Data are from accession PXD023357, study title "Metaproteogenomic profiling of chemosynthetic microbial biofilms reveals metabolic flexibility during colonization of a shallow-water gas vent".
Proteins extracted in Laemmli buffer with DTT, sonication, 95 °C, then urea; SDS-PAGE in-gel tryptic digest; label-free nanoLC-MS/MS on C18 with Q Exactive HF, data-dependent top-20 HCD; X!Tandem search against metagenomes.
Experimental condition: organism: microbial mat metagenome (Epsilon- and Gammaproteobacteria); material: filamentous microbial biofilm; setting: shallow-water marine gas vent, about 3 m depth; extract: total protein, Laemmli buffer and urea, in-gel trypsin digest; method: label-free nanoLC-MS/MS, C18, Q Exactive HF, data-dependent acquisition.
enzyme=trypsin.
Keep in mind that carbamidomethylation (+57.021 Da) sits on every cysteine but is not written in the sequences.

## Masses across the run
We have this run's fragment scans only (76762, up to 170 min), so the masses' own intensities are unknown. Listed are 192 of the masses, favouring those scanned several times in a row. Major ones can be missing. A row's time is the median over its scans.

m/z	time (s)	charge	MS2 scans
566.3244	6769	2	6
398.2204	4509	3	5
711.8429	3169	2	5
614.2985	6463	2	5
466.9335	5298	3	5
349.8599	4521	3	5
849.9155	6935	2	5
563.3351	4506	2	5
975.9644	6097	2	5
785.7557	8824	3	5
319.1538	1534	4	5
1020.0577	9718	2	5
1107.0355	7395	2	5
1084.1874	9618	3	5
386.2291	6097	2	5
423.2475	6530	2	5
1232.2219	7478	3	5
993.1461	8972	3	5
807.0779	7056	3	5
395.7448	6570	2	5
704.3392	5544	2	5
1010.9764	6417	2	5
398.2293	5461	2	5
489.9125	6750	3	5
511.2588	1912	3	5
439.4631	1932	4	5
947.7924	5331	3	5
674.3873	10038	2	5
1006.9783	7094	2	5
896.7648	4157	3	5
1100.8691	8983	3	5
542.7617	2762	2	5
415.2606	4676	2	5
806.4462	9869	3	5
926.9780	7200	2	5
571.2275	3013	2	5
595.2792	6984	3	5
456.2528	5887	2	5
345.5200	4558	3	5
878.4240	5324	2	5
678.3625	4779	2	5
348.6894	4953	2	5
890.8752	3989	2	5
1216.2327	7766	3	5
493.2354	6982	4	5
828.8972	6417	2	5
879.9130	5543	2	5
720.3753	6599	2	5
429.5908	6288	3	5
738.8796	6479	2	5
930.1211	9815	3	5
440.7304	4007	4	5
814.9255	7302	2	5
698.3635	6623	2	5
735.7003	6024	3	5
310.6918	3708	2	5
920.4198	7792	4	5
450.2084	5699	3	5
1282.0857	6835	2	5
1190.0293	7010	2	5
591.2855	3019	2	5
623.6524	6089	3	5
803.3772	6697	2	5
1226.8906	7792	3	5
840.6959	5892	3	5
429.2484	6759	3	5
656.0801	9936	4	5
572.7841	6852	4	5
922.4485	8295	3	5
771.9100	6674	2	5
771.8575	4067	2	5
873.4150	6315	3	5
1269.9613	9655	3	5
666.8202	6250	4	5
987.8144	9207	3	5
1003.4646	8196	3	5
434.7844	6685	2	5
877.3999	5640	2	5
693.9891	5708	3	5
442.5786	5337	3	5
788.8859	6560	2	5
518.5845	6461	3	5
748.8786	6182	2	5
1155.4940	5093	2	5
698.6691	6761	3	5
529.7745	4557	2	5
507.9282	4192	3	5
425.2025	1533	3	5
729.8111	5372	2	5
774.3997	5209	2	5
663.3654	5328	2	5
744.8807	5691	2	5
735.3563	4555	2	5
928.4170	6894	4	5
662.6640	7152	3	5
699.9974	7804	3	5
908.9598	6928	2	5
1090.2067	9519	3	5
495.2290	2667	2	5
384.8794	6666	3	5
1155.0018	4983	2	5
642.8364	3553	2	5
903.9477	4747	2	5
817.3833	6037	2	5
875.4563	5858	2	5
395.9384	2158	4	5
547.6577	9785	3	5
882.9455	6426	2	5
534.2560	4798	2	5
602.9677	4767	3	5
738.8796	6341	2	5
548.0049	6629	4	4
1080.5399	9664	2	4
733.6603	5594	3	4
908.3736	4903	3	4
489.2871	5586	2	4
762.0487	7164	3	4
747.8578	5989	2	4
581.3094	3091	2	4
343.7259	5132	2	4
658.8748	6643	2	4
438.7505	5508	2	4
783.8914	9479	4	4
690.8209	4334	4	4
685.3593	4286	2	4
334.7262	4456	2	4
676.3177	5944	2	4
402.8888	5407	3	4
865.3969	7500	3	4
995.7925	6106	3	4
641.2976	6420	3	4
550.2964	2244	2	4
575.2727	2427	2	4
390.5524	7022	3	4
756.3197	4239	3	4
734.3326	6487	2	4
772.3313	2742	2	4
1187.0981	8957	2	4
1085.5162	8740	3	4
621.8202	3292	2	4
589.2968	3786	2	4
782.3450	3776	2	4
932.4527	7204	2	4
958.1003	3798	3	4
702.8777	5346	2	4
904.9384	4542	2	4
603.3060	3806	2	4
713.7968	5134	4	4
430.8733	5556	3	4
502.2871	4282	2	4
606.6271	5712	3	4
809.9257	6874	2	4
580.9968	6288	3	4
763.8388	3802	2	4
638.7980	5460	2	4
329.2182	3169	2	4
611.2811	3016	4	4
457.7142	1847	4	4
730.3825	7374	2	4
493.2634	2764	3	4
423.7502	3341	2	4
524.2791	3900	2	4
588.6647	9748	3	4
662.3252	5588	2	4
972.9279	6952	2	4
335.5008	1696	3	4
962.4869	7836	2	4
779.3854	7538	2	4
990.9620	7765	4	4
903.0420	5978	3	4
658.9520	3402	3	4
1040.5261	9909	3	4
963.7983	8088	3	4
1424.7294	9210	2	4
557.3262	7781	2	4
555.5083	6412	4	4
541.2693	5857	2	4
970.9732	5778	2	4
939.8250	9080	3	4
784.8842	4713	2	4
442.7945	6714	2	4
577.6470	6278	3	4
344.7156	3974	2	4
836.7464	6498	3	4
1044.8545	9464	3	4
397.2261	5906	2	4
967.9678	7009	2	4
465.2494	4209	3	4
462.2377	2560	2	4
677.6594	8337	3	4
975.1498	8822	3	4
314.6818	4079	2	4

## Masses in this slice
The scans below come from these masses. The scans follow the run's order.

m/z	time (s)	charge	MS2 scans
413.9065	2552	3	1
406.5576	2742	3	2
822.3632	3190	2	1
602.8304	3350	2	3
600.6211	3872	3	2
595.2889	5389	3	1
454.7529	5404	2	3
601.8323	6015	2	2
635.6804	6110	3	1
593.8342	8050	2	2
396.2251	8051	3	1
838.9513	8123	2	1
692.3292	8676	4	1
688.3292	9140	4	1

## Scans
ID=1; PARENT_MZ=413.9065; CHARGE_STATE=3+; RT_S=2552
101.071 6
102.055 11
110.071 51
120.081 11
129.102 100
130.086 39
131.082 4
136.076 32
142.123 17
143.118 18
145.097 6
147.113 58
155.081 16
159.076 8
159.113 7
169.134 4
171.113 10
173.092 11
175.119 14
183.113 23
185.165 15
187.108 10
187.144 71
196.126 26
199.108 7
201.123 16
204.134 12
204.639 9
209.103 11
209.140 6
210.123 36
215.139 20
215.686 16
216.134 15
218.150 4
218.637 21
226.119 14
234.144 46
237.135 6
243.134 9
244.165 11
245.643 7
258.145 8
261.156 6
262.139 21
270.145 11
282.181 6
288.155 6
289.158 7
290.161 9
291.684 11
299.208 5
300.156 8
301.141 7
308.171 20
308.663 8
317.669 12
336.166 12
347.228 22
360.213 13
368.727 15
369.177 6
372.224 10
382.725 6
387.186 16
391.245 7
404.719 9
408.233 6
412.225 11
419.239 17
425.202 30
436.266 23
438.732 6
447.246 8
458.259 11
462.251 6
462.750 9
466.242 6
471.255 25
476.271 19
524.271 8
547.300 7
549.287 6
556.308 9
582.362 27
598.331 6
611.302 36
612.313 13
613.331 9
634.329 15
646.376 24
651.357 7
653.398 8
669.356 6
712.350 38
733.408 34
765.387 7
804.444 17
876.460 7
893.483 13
Explained peaks: -
Putative peptide: no reliable match

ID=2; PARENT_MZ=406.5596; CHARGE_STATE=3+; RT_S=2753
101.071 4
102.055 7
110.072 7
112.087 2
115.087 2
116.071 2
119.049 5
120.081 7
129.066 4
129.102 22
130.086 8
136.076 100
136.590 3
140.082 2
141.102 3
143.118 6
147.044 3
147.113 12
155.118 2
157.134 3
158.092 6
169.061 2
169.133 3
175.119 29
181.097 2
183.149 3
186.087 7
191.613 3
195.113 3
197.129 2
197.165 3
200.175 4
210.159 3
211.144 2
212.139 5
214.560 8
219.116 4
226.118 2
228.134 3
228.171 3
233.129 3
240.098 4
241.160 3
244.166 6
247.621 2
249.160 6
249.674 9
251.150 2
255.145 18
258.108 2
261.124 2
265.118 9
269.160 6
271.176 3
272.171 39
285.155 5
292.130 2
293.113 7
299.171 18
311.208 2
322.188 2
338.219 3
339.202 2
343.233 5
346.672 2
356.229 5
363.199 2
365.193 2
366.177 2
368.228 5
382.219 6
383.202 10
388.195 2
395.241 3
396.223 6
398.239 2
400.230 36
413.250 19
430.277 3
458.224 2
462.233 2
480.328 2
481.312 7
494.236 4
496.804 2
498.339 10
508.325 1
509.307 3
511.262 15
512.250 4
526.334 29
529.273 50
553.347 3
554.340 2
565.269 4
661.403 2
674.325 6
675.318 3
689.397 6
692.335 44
Explained peaks: y1+ +R = 175.12, y2+ +P = 272.17, y2++ = 136.59, y3+ +Q = 400.23, y4+ +E = 529.27, y5+ +Y = 692.34, y5++ = 346.67, b2+ +KV = 228.17, b3+ +Q = 356.23, b4+ +G = 413.25, b5+ +I = 526.33, b6+ +Y = 689.40, y1-NH3+ = 158.09, y2-NH3+ = 255.15, y3-H2O+ = 382.22, y3-NH3+ = 383.20, y4-H2O+ = 511.26, y4-NH3+ = 512.25, y5-H2O+ = 674.33, b2-H2O+ = 210.16, b2-NH3+ = 211.14, b3-H2O+ = 338.22, b3-NH3+ = 339.20, b4-H2O+ = 395.24, b4-NH3+ = 396.22, b5-H2O+ = 508.33, b5-NH3+ = 509.31, a2+ = 200.18, a5+ = 498.34, a6+ = 661.40, int(QG) = 186.09, int(QP) = 226.12, int(VQ) = 228.13, int(EQ-H2O) = 240.10, int(EQ) = 258.11, int(YE-CO) = 265.12, int(VQG) = 285.16, int(YE) = 293.11, int(QGI) = 299.17, int(VQGI) = 398.24, int(QGIY) = 462.23, imm. Q = 101.07, imm. E = 102.06, imm. R-NH3 = 112.09, imm. Y = 136.08
Putative peptide: KVQGIYEQPR
Est. probability: 99%

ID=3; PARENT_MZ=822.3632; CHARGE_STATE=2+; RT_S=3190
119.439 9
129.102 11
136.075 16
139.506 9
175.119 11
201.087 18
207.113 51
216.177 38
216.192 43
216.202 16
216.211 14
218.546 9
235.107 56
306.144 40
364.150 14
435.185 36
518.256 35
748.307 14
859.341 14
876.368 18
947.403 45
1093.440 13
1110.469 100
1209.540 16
Explained peaks: y4+ = 518.26, y6+ +DD = 748.31, y7+ +Q = 876.37, y8+ +A = 947.40, y9+ +Y = 1110.47, y10+ +V = 1209.54, b2+ +AY = 235.11, b3+ +A = 306.14, b4+ +E = 435.19, y1-H2O+ = 129.10, y7-NH3+ = 859.34, y9-NH3+ = 1093.44, a2+ = 207.11, int(AE) = 201.09, int(YAE) = 364.15, imm. Y = 136.08
Putative peptide: AYAEVYAQDDNQEK
Est. probability: 99%

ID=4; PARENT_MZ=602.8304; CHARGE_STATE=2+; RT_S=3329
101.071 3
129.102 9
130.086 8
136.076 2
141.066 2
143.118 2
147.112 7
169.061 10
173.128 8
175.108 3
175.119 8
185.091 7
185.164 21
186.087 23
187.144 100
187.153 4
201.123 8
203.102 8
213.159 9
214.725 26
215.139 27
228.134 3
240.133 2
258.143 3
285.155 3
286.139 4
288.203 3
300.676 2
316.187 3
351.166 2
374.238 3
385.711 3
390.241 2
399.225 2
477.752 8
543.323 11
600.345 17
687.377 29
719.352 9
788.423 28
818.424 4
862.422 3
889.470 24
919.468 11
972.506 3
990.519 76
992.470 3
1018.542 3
Explained peaks: y1+ +R = 175.12, y2+ +L = 288.20, y5+ +PGT = 543.32, y6+ +G = 600.35, y6++ = 300.68, y7+ +S = 687.38, y8+ +T = 788.42, y9+ +T = 889.47, y10+ +T = 990.52, b2+ +TI = 215.14, b3+ +T = 316.19, y8-H2O++ = 385.71, y10-H2O+ = 972.51, b4-H2O+ = 399.23, a2+ = 187.14, int(TT-CO) = 175.11, int(TT-H2O) = 185.09, int(TT) = 203.10
Putative peptide: TITTTSGPGTLR
Est. probability: 99%

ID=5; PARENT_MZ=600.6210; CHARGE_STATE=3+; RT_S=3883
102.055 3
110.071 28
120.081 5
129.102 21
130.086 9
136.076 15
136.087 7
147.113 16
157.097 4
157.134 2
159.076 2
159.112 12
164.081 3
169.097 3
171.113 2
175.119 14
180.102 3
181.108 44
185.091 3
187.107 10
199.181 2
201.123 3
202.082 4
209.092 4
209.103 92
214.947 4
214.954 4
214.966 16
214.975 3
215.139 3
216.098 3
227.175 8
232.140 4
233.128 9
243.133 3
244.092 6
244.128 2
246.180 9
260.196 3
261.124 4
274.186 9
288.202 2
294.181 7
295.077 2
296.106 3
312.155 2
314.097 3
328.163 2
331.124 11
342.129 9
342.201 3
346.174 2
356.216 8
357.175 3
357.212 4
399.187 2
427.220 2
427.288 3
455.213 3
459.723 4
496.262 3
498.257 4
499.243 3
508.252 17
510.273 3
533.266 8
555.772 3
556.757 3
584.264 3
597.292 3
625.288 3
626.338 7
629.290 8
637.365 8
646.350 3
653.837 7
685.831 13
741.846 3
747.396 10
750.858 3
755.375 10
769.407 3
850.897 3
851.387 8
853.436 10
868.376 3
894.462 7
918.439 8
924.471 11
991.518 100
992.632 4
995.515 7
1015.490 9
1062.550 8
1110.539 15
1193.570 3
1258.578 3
Explained peaks: y1+ +K = 147.11, y2+ +F = 294.18, y6+ = 637.37, y8+ +TD = 853.44, y8++ = 427.22, y9+ +A = 924.47, y10+ +A = 995.52, y10++ = 498.26, y11+ +D = 1110.54, y11++ = 555.77, y12++ +M[Oxidation] = 629.29, y13++ +L = 685.83, y16++ +SNE = 850.90, b2+ +VS = 187.11, y1-H2O+ = 129.10, y1-NH3+ = 130.09, y12-CH4SO+ = 1193.57, y12-CH4SO++ = 597.29, y13-CH4SO++ = 653.84, y14-NH3++ = 741.85, b2-H2O+ = 169.10, a2+ = 159.11, imm. E = 102.06, imm. F = 120.08
Putative peptide: VSNELM[Oxidation]DAATDKGSAFK
Est. probability: 99%

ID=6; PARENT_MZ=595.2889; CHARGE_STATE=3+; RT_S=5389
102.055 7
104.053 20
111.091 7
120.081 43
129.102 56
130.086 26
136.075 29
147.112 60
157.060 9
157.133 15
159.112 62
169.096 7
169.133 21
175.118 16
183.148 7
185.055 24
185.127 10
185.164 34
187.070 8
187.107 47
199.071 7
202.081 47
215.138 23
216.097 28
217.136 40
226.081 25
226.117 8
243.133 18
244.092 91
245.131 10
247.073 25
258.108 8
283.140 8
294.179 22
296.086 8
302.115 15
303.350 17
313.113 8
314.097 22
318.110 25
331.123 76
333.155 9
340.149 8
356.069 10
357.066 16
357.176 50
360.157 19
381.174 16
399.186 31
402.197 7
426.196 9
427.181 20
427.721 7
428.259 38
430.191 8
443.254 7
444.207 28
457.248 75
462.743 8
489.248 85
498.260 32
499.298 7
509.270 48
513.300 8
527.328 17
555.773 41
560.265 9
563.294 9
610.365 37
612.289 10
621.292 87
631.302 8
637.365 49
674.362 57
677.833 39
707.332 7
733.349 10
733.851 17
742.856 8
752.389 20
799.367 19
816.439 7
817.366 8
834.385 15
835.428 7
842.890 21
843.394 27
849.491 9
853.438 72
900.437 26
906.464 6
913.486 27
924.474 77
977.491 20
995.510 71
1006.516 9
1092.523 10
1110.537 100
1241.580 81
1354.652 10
Compared with scan 5, the neutral mass is about 16.00 Da lighter. Shared peaks include scan 5's y2+, y6+, y8+, y9+, y10+, y10++, y11+ and y11++. Moved by the same mass, divided by the ion's charge: scan 5's y12++ to 621.29, y13++ to 677.83, y16++ to 842.89.
Explained peaks: y1+ +K = 147.11, y2+ +F = 294.18, y5+ +GSA = 509.27, y6+ +K = 637.37, y7+ +D = 752.39, y8+ +T = 853.44, y9+ +A = 924.47, y9++ = 462.74, y10+ +A = 995.51, y10++ = 498.26, y11+ +D = 1110.54, y11++ = 555.77, y12+ +M = 1241.58, y12++ = 621.29, y13+ +L = 1354.65, y13++ = 677.83, y16++ +SNE = 842.89, b2+ +VS = 187.11, b4+ +NE = 430.19, y1-H2O+ = 129.10, y1-NH3+ = 130.09, y8-H2O+ = 835.43, y9-H2O+ = 906.46, y11-H2O+ = 1092.52, y12-H2O++ = 612.29, y14-H2O++ = 733.35, y16-NH3++ = 834.39, b2-H2O+ = 169.10, b3-H2O+ = 283.14, a2+ = 159.11, a4+ = 402.20, int(DA) = 187.07, int(SN) = 202.08, int(EL-CO) = 215.14, int(GSA) = 216.10, int(LM-CO) = 217.14, int(NE-H2O) = 226.08, int(EL) = 243.13, int(NE) = 244.09, int(LM) = 245.13, int(MD) = 247.07, int(DAA) = 258.11, int(SNE-H2O) = 313.11, int(MDA) = 318.11, int(SNE) = 331.12, int(NEL) = 357.18, int(LMD) = 360.16, int(SNEL) = 444.21, imm. E = 102.06, imm. M = 104.05, imm. F = 120.08, y14-H2O++ 13C = 733.85, y16++ 13C = 843.39
Putative peptide: VSNELMDAATDKGSAFK
Est. probability: 99%

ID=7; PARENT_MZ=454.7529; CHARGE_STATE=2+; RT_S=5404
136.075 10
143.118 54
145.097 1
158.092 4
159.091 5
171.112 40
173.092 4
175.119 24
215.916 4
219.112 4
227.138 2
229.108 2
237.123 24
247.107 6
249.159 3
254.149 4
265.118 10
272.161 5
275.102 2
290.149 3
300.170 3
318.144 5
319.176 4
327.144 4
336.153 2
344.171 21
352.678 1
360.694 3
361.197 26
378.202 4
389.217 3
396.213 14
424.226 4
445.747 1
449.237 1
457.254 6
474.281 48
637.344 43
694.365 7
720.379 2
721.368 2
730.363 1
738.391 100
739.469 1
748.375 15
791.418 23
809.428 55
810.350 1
Explained peaks: y1+ +R = 175.12, y2+ +W = 361.20, y3+ +I = 474.28, y4+ +Y = 637.34, y4++ = 319.18, y5+ +T = 738.39, y6+ +A = 809.43, b2+ +VA = 171.11, b3+ +T = 272.16, y1-NH3+ = 158.09, y2-NH3+ = 344.17, y3-NH3+ = 457.25, y5-H2O+ = 720.38, y5-NH3+ = 721.37, y5-H2O++ = 360.69, y6-H2O+ = 791.42, y6-H2O++ = 396.21, b3-H2O+ = 254.15, a2+ = 143.12, parent-H2O++ = 445.75, int(AT-CO) = 145.10, int(AT) = 173.09, int(TY-CO) = 237.12, int(TY-H2O) = 247.11, int(TY) = 265.12, int(IW) = 300.17, int(ATY-H2O) = 318.14, int(ATY) = 336.15, int(TYI) = 378.20, int(ATYI) = 449.24, imm. Y = 136.08, imm. W = 159.09
Putative peptide: VATYIWR
Est. probability: 99%

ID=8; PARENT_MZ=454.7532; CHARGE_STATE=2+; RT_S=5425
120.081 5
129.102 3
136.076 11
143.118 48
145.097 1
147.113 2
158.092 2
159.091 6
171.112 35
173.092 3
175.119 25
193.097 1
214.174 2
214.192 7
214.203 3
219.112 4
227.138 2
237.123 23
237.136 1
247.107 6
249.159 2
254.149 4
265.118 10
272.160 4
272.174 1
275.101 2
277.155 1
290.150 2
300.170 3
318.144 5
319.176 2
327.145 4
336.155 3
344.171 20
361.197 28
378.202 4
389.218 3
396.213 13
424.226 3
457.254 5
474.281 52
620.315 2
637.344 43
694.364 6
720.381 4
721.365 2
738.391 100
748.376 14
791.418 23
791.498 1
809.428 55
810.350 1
The same precursor as scan 7 and at about the same time. Recurring here: that scan's b3+, y1+, y2+, y3+, y4+, y4++, y5+ and y6+.
Explained peaks: y1+ +R = 175.12, y2+ +W = 361.20, y3+ +I = 474.28, y4+ +Y = 637.34, y4++ = 319.18, y5+ +T = 738.39, y6+ +A = 809.43, b2+ +VA = 171.11, b3+ +T = 272.16, y1-NH3+ = 158.09, y2-NH3+ = 344.17, y3-NH3+ = 457.25, y4-NH3+ = 620.32, y5-H2O+ = 720.38, y5-NH3+ = 721.37, y6-H2O+ = 791.42, y6-H2O++ = 396.21, b3-H2O+ = 254.15, a2+ = 143.12, int(AT-CO) = 145.10, int(AT) = 173.09, int(TY-CO) = 237.12, int(TY-H2O) = 247.11, int(YI-CO) = 249.16, int(TY) = 265.12, int(IW-CO) = 272.17, int(YI) = 277.16, int(IW) = 300.17, int(ATY-H2O) = 318.14, int(ATY) = 336.16, int(TYI) = 378.20, imm. Y = 136.08, imm. W = 159.09
Putative peptide: VATYIWR
Est. probability: 99%

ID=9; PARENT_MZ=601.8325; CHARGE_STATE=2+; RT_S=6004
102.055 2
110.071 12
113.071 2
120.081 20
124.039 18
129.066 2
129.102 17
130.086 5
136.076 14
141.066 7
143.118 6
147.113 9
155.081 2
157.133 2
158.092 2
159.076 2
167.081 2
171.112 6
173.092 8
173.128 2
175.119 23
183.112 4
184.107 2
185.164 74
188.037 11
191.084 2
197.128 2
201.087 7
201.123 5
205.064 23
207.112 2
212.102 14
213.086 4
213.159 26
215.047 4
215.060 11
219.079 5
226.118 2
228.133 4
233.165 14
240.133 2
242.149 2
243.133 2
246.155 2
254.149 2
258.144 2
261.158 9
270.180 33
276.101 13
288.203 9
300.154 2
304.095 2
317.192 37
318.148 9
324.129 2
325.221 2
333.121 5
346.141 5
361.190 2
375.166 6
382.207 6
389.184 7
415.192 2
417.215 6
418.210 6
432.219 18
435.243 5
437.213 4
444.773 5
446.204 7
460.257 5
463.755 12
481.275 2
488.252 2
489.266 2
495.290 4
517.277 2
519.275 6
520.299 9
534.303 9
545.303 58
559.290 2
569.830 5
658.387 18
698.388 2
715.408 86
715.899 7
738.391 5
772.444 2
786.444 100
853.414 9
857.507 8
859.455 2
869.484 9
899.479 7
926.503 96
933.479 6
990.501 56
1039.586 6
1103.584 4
Explained peaks: y1+ +R = 175.12, y2+ +A = 246.16, y3+ +A = 317.19, y4+ +D = 432.22, y5+ +L = 545.30, y6+ +I = 658.39, y7+ +G = 715.41, y8+ +A = 786.44, y9+ +M[Oxidation] = 933.48, y10+ +G = 990.50, y11+ +L = 1103.58, b2+ +VL = 213.16, b3+ +G = 270.18, b4+ +M[Oxidation] = 417.22, b5+ +A = 488.25, y1-NH3+ = 158.09, y4-NH3+ = 415.19, y7-NH3+ = 698.39, y9-CH4SO+ = 869.48, y10-CH4SO+ = 926.50, y11-CH4SO+ = 1039.59, b6-CH4SO+ = 481.28, a2+ = 185.16, a5+ = 460.26, parent-CH4SO++ = 569.83, int(AG) = 129.07, int(LG-CO) = 143.12, int(LG) = 171.11, int(M[Oxidation]A-CO) = 191.08, int(GM[Oxidation]) = 205.06, int(M[Oxidation]A) = 219.08, int(AGI) = 242.15, int(GM[Oxidation]A) = 276.10, int(LDA) = 300.15, int(LGM[Oxidation]) = 318.15, int(GM[Oxidation]AG) = 333.12, int(LGM[Oxidation]A) = 389.18
Putative peptide: VLGM[Oxidation]AGILDAAR
Est. probability: 99%

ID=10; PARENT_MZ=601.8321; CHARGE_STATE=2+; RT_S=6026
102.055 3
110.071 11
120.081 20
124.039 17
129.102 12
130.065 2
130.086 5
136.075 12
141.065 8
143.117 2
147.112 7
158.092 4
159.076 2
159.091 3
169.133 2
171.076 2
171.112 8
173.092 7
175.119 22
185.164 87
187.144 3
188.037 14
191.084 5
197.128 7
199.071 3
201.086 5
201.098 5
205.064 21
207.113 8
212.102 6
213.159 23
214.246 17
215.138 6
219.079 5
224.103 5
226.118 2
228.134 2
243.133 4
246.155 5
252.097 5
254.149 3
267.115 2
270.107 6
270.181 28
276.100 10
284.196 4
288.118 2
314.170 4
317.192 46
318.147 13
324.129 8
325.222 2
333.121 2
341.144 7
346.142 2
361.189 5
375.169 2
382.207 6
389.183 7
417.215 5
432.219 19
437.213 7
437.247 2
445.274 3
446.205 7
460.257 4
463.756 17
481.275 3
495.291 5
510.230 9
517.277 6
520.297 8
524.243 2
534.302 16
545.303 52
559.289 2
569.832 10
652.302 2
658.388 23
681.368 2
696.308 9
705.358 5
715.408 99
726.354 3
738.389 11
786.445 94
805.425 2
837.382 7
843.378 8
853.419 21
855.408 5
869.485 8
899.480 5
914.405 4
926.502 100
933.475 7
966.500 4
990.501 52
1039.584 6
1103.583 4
The same precursor as scan 9 and at about the same time. Recurring here: that scan's y4+, y5+, y6+, y7+, y8+, y9+, y10+ and y11+.
Explained peaks: y1+ +R = 175.12, y2+ +A = 246.16, y3+ +A = 317.19, y4+ +D = 432.22, y5+ +L = 545.30, y6+ +I = 658.39, y7+ +G = 715.41, y8+ +A = 786.45, y9+ +M[Oxidation] = 933.48, y10+ +G = 990.50, y11+ +L = 1103.58, b2+ +VL = 213.16, b3+ +G = 270.18, b4+ +M[Oxidation] = 417.22, y1-NH3+ = 158.09, y9-CH4SO+ = 869.49, y10-CH4SO+ = 926.50, y11-CH4SO+ = 1039.58, b6-CH4SO+ = 481.28, a2+ = 185.16, parent-CH4SO++ = 569.83, int(LG-CO) = 143.12, int(LG) = 171.11, int(M[Oxidation]A-CO) = 191.08, int(GM[Oxidation]) = 205.06, int(M[Oxidation]A) = 219.08, int(GM[Oxidation]A) = 276.10, int(GIL) = 284.20, int(LGM[Oxidation]) = 318.15, int(GM[Oxidation]AG) = 333.12, int(LGM[Oxidation]A) = 389.18
Putative peptide: VLGM[Oxidation]AGILDAAR
Est. probability: 99%

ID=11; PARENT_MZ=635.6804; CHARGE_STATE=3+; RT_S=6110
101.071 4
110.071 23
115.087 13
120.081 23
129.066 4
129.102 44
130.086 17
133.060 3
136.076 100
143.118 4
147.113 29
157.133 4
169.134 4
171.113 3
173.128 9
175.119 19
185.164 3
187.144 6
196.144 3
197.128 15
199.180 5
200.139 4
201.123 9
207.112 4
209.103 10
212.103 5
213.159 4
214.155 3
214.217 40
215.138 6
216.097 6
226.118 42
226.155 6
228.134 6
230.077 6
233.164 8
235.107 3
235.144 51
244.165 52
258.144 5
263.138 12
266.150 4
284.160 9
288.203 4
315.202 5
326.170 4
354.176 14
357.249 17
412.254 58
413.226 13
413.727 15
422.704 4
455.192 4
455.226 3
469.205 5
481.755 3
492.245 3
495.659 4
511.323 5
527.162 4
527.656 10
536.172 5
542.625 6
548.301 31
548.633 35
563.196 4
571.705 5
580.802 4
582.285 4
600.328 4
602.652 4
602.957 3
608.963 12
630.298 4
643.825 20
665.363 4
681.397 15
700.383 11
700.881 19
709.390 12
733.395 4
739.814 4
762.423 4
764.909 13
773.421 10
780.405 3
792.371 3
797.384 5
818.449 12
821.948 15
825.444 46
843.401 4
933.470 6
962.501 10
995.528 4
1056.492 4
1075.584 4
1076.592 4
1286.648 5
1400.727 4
Explained peaks: y1+ +K = 147.11, y2+ +P = 244.17, y3+ +L = 357.25, y6+ +AGD = 600.33, y8+ +PQ = 825.44, y8++ = 413.23, y9+ +H = 962.50, y9++ = 481.76, y10+ +L = 1075.58, y13++ +QTL = 709.39, y14++ +Q = 773.42, y15++ +P = 821.95, y15+++ = 548.30, y16+++ +Y = 602.65, b2+ +VY = 263.14, y1-H2O+ = 129.10, y1-NH3+ = 130.09, y2-H2O+ = 226.16, y13-H2O++ = 700.38, y13-NH3++ = 700.88, y14-NH3++ = 764.91, b10-NH3++ = 580.80, a2+ = 235.14, int(AG) = 129.07, int(TL-CO) = 187.14, int(TL-H2O) = 197.13, int(TL) = 215.14, int(PQ) = 226.12, int(DLP) = 326.17, int(PQQ) = 354.18, int(PQQT) = 455.23, int(PQAGD) = 469.21, int(PQAGDL) = 582.29, imm. Q = 101.07, imm. H = 110.07, imm. Y = 136.08, y15+++ 13C = 548.63, y10+ 13C = 1076.59
Putative peptide: VYPQQTLLHPQAGDLPK
Est. probability: 98%

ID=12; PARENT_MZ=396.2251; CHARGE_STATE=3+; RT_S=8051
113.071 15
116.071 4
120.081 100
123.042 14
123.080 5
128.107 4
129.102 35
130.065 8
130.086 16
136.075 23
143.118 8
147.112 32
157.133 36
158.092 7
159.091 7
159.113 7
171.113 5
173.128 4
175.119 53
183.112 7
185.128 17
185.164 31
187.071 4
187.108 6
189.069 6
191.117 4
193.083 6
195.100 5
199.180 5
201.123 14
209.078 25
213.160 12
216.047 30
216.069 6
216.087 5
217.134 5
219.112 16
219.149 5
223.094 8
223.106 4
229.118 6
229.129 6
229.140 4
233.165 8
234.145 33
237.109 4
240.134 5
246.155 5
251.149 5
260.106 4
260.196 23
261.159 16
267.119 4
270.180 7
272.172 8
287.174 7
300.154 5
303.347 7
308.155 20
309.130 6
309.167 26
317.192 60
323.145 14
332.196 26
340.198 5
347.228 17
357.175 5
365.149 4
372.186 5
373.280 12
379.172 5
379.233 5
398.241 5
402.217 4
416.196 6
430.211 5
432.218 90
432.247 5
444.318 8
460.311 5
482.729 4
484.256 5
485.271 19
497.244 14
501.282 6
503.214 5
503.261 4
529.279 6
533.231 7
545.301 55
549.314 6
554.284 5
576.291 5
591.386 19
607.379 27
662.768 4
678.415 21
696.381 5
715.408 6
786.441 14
Relative to scan 10, this peptide measures about 16.00 Da lighter. Shared peaks include scan 10's b3+, y1+, y2+, y3+, y4+, y5+, y7+ and y8+.
Explained peaks: y1+ +R = 175.12, y2+ +A = 246.16, y3+ +A = 317.19, y4+ +D = 432.22, y5+ +L = 545.30, y7+ +GI = 715.41, y8+ +A = 786.44, b2+ +VL = 213.16, b3+ +G = 270.18, b6+ +MAG = 529.28, y1-NH3+ = 158.09, y2-NH3+ = 229.13, a2+ = 185.16, a6+ = 501.28, int(GMA) = 260.11, int(LDA) = 300.15
Putative peptide: VLGMAGILDAAR
Est. probability: 99%

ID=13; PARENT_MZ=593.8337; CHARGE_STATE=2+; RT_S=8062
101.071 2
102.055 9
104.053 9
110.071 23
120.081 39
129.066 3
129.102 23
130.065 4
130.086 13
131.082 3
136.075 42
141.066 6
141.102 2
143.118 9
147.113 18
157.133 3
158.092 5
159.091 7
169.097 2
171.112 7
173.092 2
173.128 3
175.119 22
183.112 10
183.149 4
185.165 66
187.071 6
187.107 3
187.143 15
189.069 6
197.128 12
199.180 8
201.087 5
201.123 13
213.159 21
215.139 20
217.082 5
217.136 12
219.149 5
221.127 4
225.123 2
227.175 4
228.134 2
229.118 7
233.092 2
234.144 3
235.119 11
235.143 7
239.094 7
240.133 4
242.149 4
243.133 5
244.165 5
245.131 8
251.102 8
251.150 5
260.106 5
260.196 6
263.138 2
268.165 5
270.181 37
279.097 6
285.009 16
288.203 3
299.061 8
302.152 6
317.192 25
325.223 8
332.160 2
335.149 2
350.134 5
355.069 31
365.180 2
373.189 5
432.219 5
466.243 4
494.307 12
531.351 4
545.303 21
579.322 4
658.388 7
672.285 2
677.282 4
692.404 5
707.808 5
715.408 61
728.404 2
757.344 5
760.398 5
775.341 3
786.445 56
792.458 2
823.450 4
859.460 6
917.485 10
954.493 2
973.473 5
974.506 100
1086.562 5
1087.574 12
Same neutral mass as scan 12, at another charge and at about the same time. Recurring here: scan 12's b2+, b3+, y1+, y3+, y4+, y5+, y7+ and y8+.
Explained peaks: y1+ +R = 175.12, y3+ +AA = 317.19, y4+ +D = 432.22, y5+ +L = 545.30, y6+ +I = 658.39, y7+ +G = 715.41, y8+ +A = 786.45, y9+ +M = 917.49, y10+ +G = 974.51, b2+ +VL = 213.16, b3+ +G = 270.18, y1-NH3+ = 158.09, a2+ = 185.17, int(AG-CO) = 101.07, int(AG) = 129.07, int(LG-CO) = 143.12, int(LG) = 171.11, int(DA) = 187.07, int(GM) = 189.07, int(IL-CO) = 199.18, int(LD-CO) = 201.12, int(IL) = 227.18, int(LD) = 229.12, int(AGI) = 242.15, int(GMA) = 260.11, int(LGM) = 302.15, int(LGMA) = 373.19, imm. M = 104.05
Putative peptide: VLGMAGILDAAR
Est. probability: 99%

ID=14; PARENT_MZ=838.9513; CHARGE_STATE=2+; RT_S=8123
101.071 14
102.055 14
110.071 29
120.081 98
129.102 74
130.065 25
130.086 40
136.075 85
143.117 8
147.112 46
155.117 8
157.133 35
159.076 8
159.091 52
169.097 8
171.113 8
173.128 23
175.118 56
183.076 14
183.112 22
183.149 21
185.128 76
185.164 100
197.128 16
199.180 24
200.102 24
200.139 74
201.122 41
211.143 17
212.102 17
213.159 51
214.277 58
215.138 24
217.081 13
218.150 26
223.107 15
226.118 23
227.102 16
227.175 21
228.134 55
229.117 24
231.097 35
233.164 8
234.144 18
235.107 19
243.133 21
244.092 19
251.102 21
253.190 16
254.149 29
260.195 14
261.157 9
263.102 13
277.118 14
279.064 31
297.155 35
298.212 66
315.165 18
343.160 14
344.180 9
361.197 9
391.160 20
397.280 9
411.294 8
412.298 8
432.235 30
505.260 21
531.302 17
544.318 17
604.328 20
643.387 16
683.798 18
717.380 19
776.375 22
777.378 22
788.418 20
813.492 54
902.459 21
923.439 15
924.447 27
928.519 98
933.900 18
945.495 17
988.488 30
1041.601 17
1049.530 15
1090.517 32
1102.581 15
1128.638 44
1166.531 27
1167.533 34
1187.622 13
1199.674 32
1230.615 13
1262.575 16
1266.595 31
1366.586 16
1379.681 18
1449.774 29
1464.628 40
Explained peaks: y1+ +K = 147.11, y2+ +S = 234.14, y5+ +GVD = 505.26, y6+ +V = 604.33, y8+ +GD = 776.38, y9+ +F = 923.44, y11+ +NE = 1166.53, b2+ +IA = 185.13, b3+ +I = 298.21, b4+ +I = 411.29, y1-H2O+ = 129.10, y1-NH3+ = 130.09, a2+ = 157.13, imm. E = 102.06, imm. F = 120.08, y8+ 13C = 777.38, y9+ 13C = 924.45, y11+ 13C = 1167.53
Putative peptide: IAIIVNEFGDVGVDSK selected as M+1
Est. probability: 99%

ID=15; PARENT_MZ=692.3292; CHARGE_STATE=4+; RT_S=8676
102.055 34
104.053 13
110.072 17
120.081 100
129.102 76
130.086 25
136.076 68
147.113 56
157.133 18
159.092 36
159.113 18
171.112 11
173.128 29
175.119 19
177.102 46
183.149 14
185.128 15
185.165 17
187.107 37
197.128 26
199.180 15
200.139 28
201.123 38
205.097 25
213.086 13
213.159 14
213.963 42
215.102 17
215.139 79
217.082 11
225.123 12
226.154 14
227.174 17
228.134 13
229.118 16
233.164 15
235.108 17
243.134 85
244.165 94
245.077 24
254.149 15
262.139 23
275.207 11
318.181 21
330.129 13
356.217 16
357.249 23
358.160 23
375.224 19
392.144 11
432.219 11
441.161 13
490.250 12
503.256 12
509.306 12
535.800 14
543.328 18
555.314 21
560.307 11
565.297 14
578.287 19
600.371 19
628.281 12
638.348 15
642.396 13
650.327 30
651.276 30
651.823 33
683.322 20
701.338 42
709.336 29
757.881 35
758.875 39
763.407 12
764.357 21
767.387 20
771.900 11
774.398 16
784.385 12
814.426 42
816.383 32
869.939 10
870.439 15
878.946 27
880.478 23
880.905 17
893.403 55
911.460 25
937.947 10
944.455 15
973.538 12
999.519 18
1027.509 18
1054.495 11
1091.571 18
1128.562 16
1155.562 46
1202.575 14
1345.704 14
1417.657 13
Explained peaks: y1+ +K = 147.11, y2+ +K = 275.21, y4+ +SF = 509.31, y5+ +E = 638.35, y6+ +E = 767.39, y7+ +L = 880.48, y8+ +M[Oxidation] = 1027.51, y10+ +GA = 1155.56, y10++ = 578.29, y11++ +F = 651.82, y12+ +D = 1417.66, y12++ = 709.34, y13++ +V = 758.88, y14++ +D = 816.38, y15++ +E = 880.91, b5+ = 651.28, b6+ +I = 764.36, b7+ +E = 893.40, y1-H2O+ = 129.10, y1-NH3+ = 130.09, y10-CH4SO+ = 1091.57, y14-CH4SO++ = 784.39, int(DVD) = 330.13, int(IEI) = 356.22, int(EDI) = 358.16, int(FED) = 392.14, imm. E = 102.06, imm. M = 104.05, imm. F = 120.08
Putative peptide: MKFEDIEIEDVDFGAM[Oxidation]LEESFKK
Est. probability: 99%

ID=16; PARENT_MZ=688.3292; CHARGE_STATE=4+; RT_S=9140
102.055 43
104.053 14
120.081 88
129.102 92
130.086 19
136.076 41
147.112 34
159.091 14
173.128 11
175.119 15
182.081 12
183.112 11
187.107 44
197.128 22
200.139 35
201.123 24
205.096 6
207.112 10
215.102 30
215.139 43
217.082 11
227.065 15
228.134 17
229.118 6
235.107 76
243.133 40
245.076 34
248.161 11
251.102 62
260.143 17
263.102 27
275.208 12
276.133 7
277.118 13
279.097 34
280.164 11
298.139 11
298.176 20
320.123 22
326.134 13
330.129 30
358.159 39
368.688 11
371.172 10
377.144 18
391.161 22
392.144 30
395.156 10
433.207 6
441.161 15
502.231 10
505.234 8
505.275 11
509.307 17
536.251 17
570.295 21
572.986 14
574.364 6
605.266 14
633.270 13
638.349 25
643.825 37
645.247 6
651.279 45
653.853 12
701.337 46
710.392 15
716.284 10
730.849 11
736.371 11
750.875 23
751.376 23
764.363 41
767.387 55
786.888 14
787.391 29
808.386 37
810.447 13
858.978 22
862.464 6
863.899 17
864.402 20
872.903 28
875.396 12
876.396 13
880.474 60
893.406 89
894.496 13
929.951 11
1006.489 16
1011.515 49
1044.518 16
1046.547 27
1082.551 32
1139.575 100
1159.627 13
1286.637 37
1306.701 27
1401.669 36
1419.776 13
Relative to scan 15, this peptide measures about 16.00 Da lighter. The peaks in common include scan 15's b6+, b7+, y1+, y2+, y4+, y5+, y6+ and y7+. Moved by the same mass, divided by the ion's charge: scan 15's y8+ to 1011.52, y10+ to 1139.58, y10++ to 570.30, y11++ to 643.83, y12+ to 1401.67.
Explained peaks: y1+ +K = 147.11, y2+ +K = 275.21, y4+ +SF = 509.31, y5+ +E = 638.35, y6+ +E = 767.39, y7+ +L = 880.47, y8+ +M = 1011.52, y9+ +A = 1082.55, y10+ +G = 1139.58, y10++ = 570.30, y11+ +F = 1286.64, y11++ = 643.83, y12+ +D = 1401.67, y12++ = 701.34, y13++ +V = 750.88, y14++ +D = 808.39, y15++ +E = 872.90, b2+ +MK = 260.14, b4+ +FE = 536.25, b5+ +D = 651.28, b6+ +I = 764.36, b7+ +E = 893.41, b8+ +I = 1006.49, y1-H2O+ = 129.10, y1-NH3+ = 130.09, y7-H2O+ = 862.46, y15-H2O++ = 863.90, b5-H2O+ = 633.27, b7-H2O+ = 875.40, a6+ = 736.37, int(DV-CO) = 187.11, int(DI-CO) = 201.12, int(FG) = 205.10, int(SF-CO) = 207.11, int(DV) = 215.10, int(IE-CO) = 215.14, int(ES) = 217.08, int(ED-H2O) = 227.07, int(DI) = 229.12, int(SF) = 235.11, int(IE) = 243.13, int(ED) = 245.08, int(DF) = 263.10, int(FGA) = 276.13, int(FE) = 277.12, int(DFG) = 320.12, int(DVD) = 330.13, int(EDI) = 358.16, int(DFGA) = 391.16, int(FED) = 392.14, imm. E = 102.06, imm. M = 104.05, imm. F = 120.08, y13++ 13C = 751.38, y15-H2O++ 13C = 864.40, b7-H2O+ 13C = 876.40
Putative peptide: MKFEDIEIEDVDFGAMLEESFKK
Est. probability: 99%

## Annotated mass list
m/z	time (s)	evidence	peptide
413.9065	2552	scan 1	unassigned
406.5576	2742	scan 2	KVQGIYEQPR
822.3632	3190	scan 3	AYAEVYAQDDNQEK
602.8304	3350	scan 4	TITTTSGPGTLR
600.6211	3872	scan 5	VSNELM[Oxidation]DAATDKGSAFK
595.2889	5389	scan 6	VSNELMDAATDKGSAFK
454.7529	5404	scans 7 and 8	VATYIWR
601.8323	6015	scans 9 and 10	VLGM[Oxidation]AGILDAAR
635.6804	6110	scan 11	VYPQQTLLHPQAGDLPK
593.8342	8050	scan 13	VLGMAGILDAAR
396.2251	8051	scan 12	VLGMAGILDAAR
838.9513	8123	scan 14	IAIIVNEFGDVGVDSK selected as M+1
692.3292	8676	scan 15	MKFEDIEIEDVDFGAM[Oxidation]LEESFKK
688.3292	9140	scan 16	MKFEDIEIEDVDFGAMLEESFKK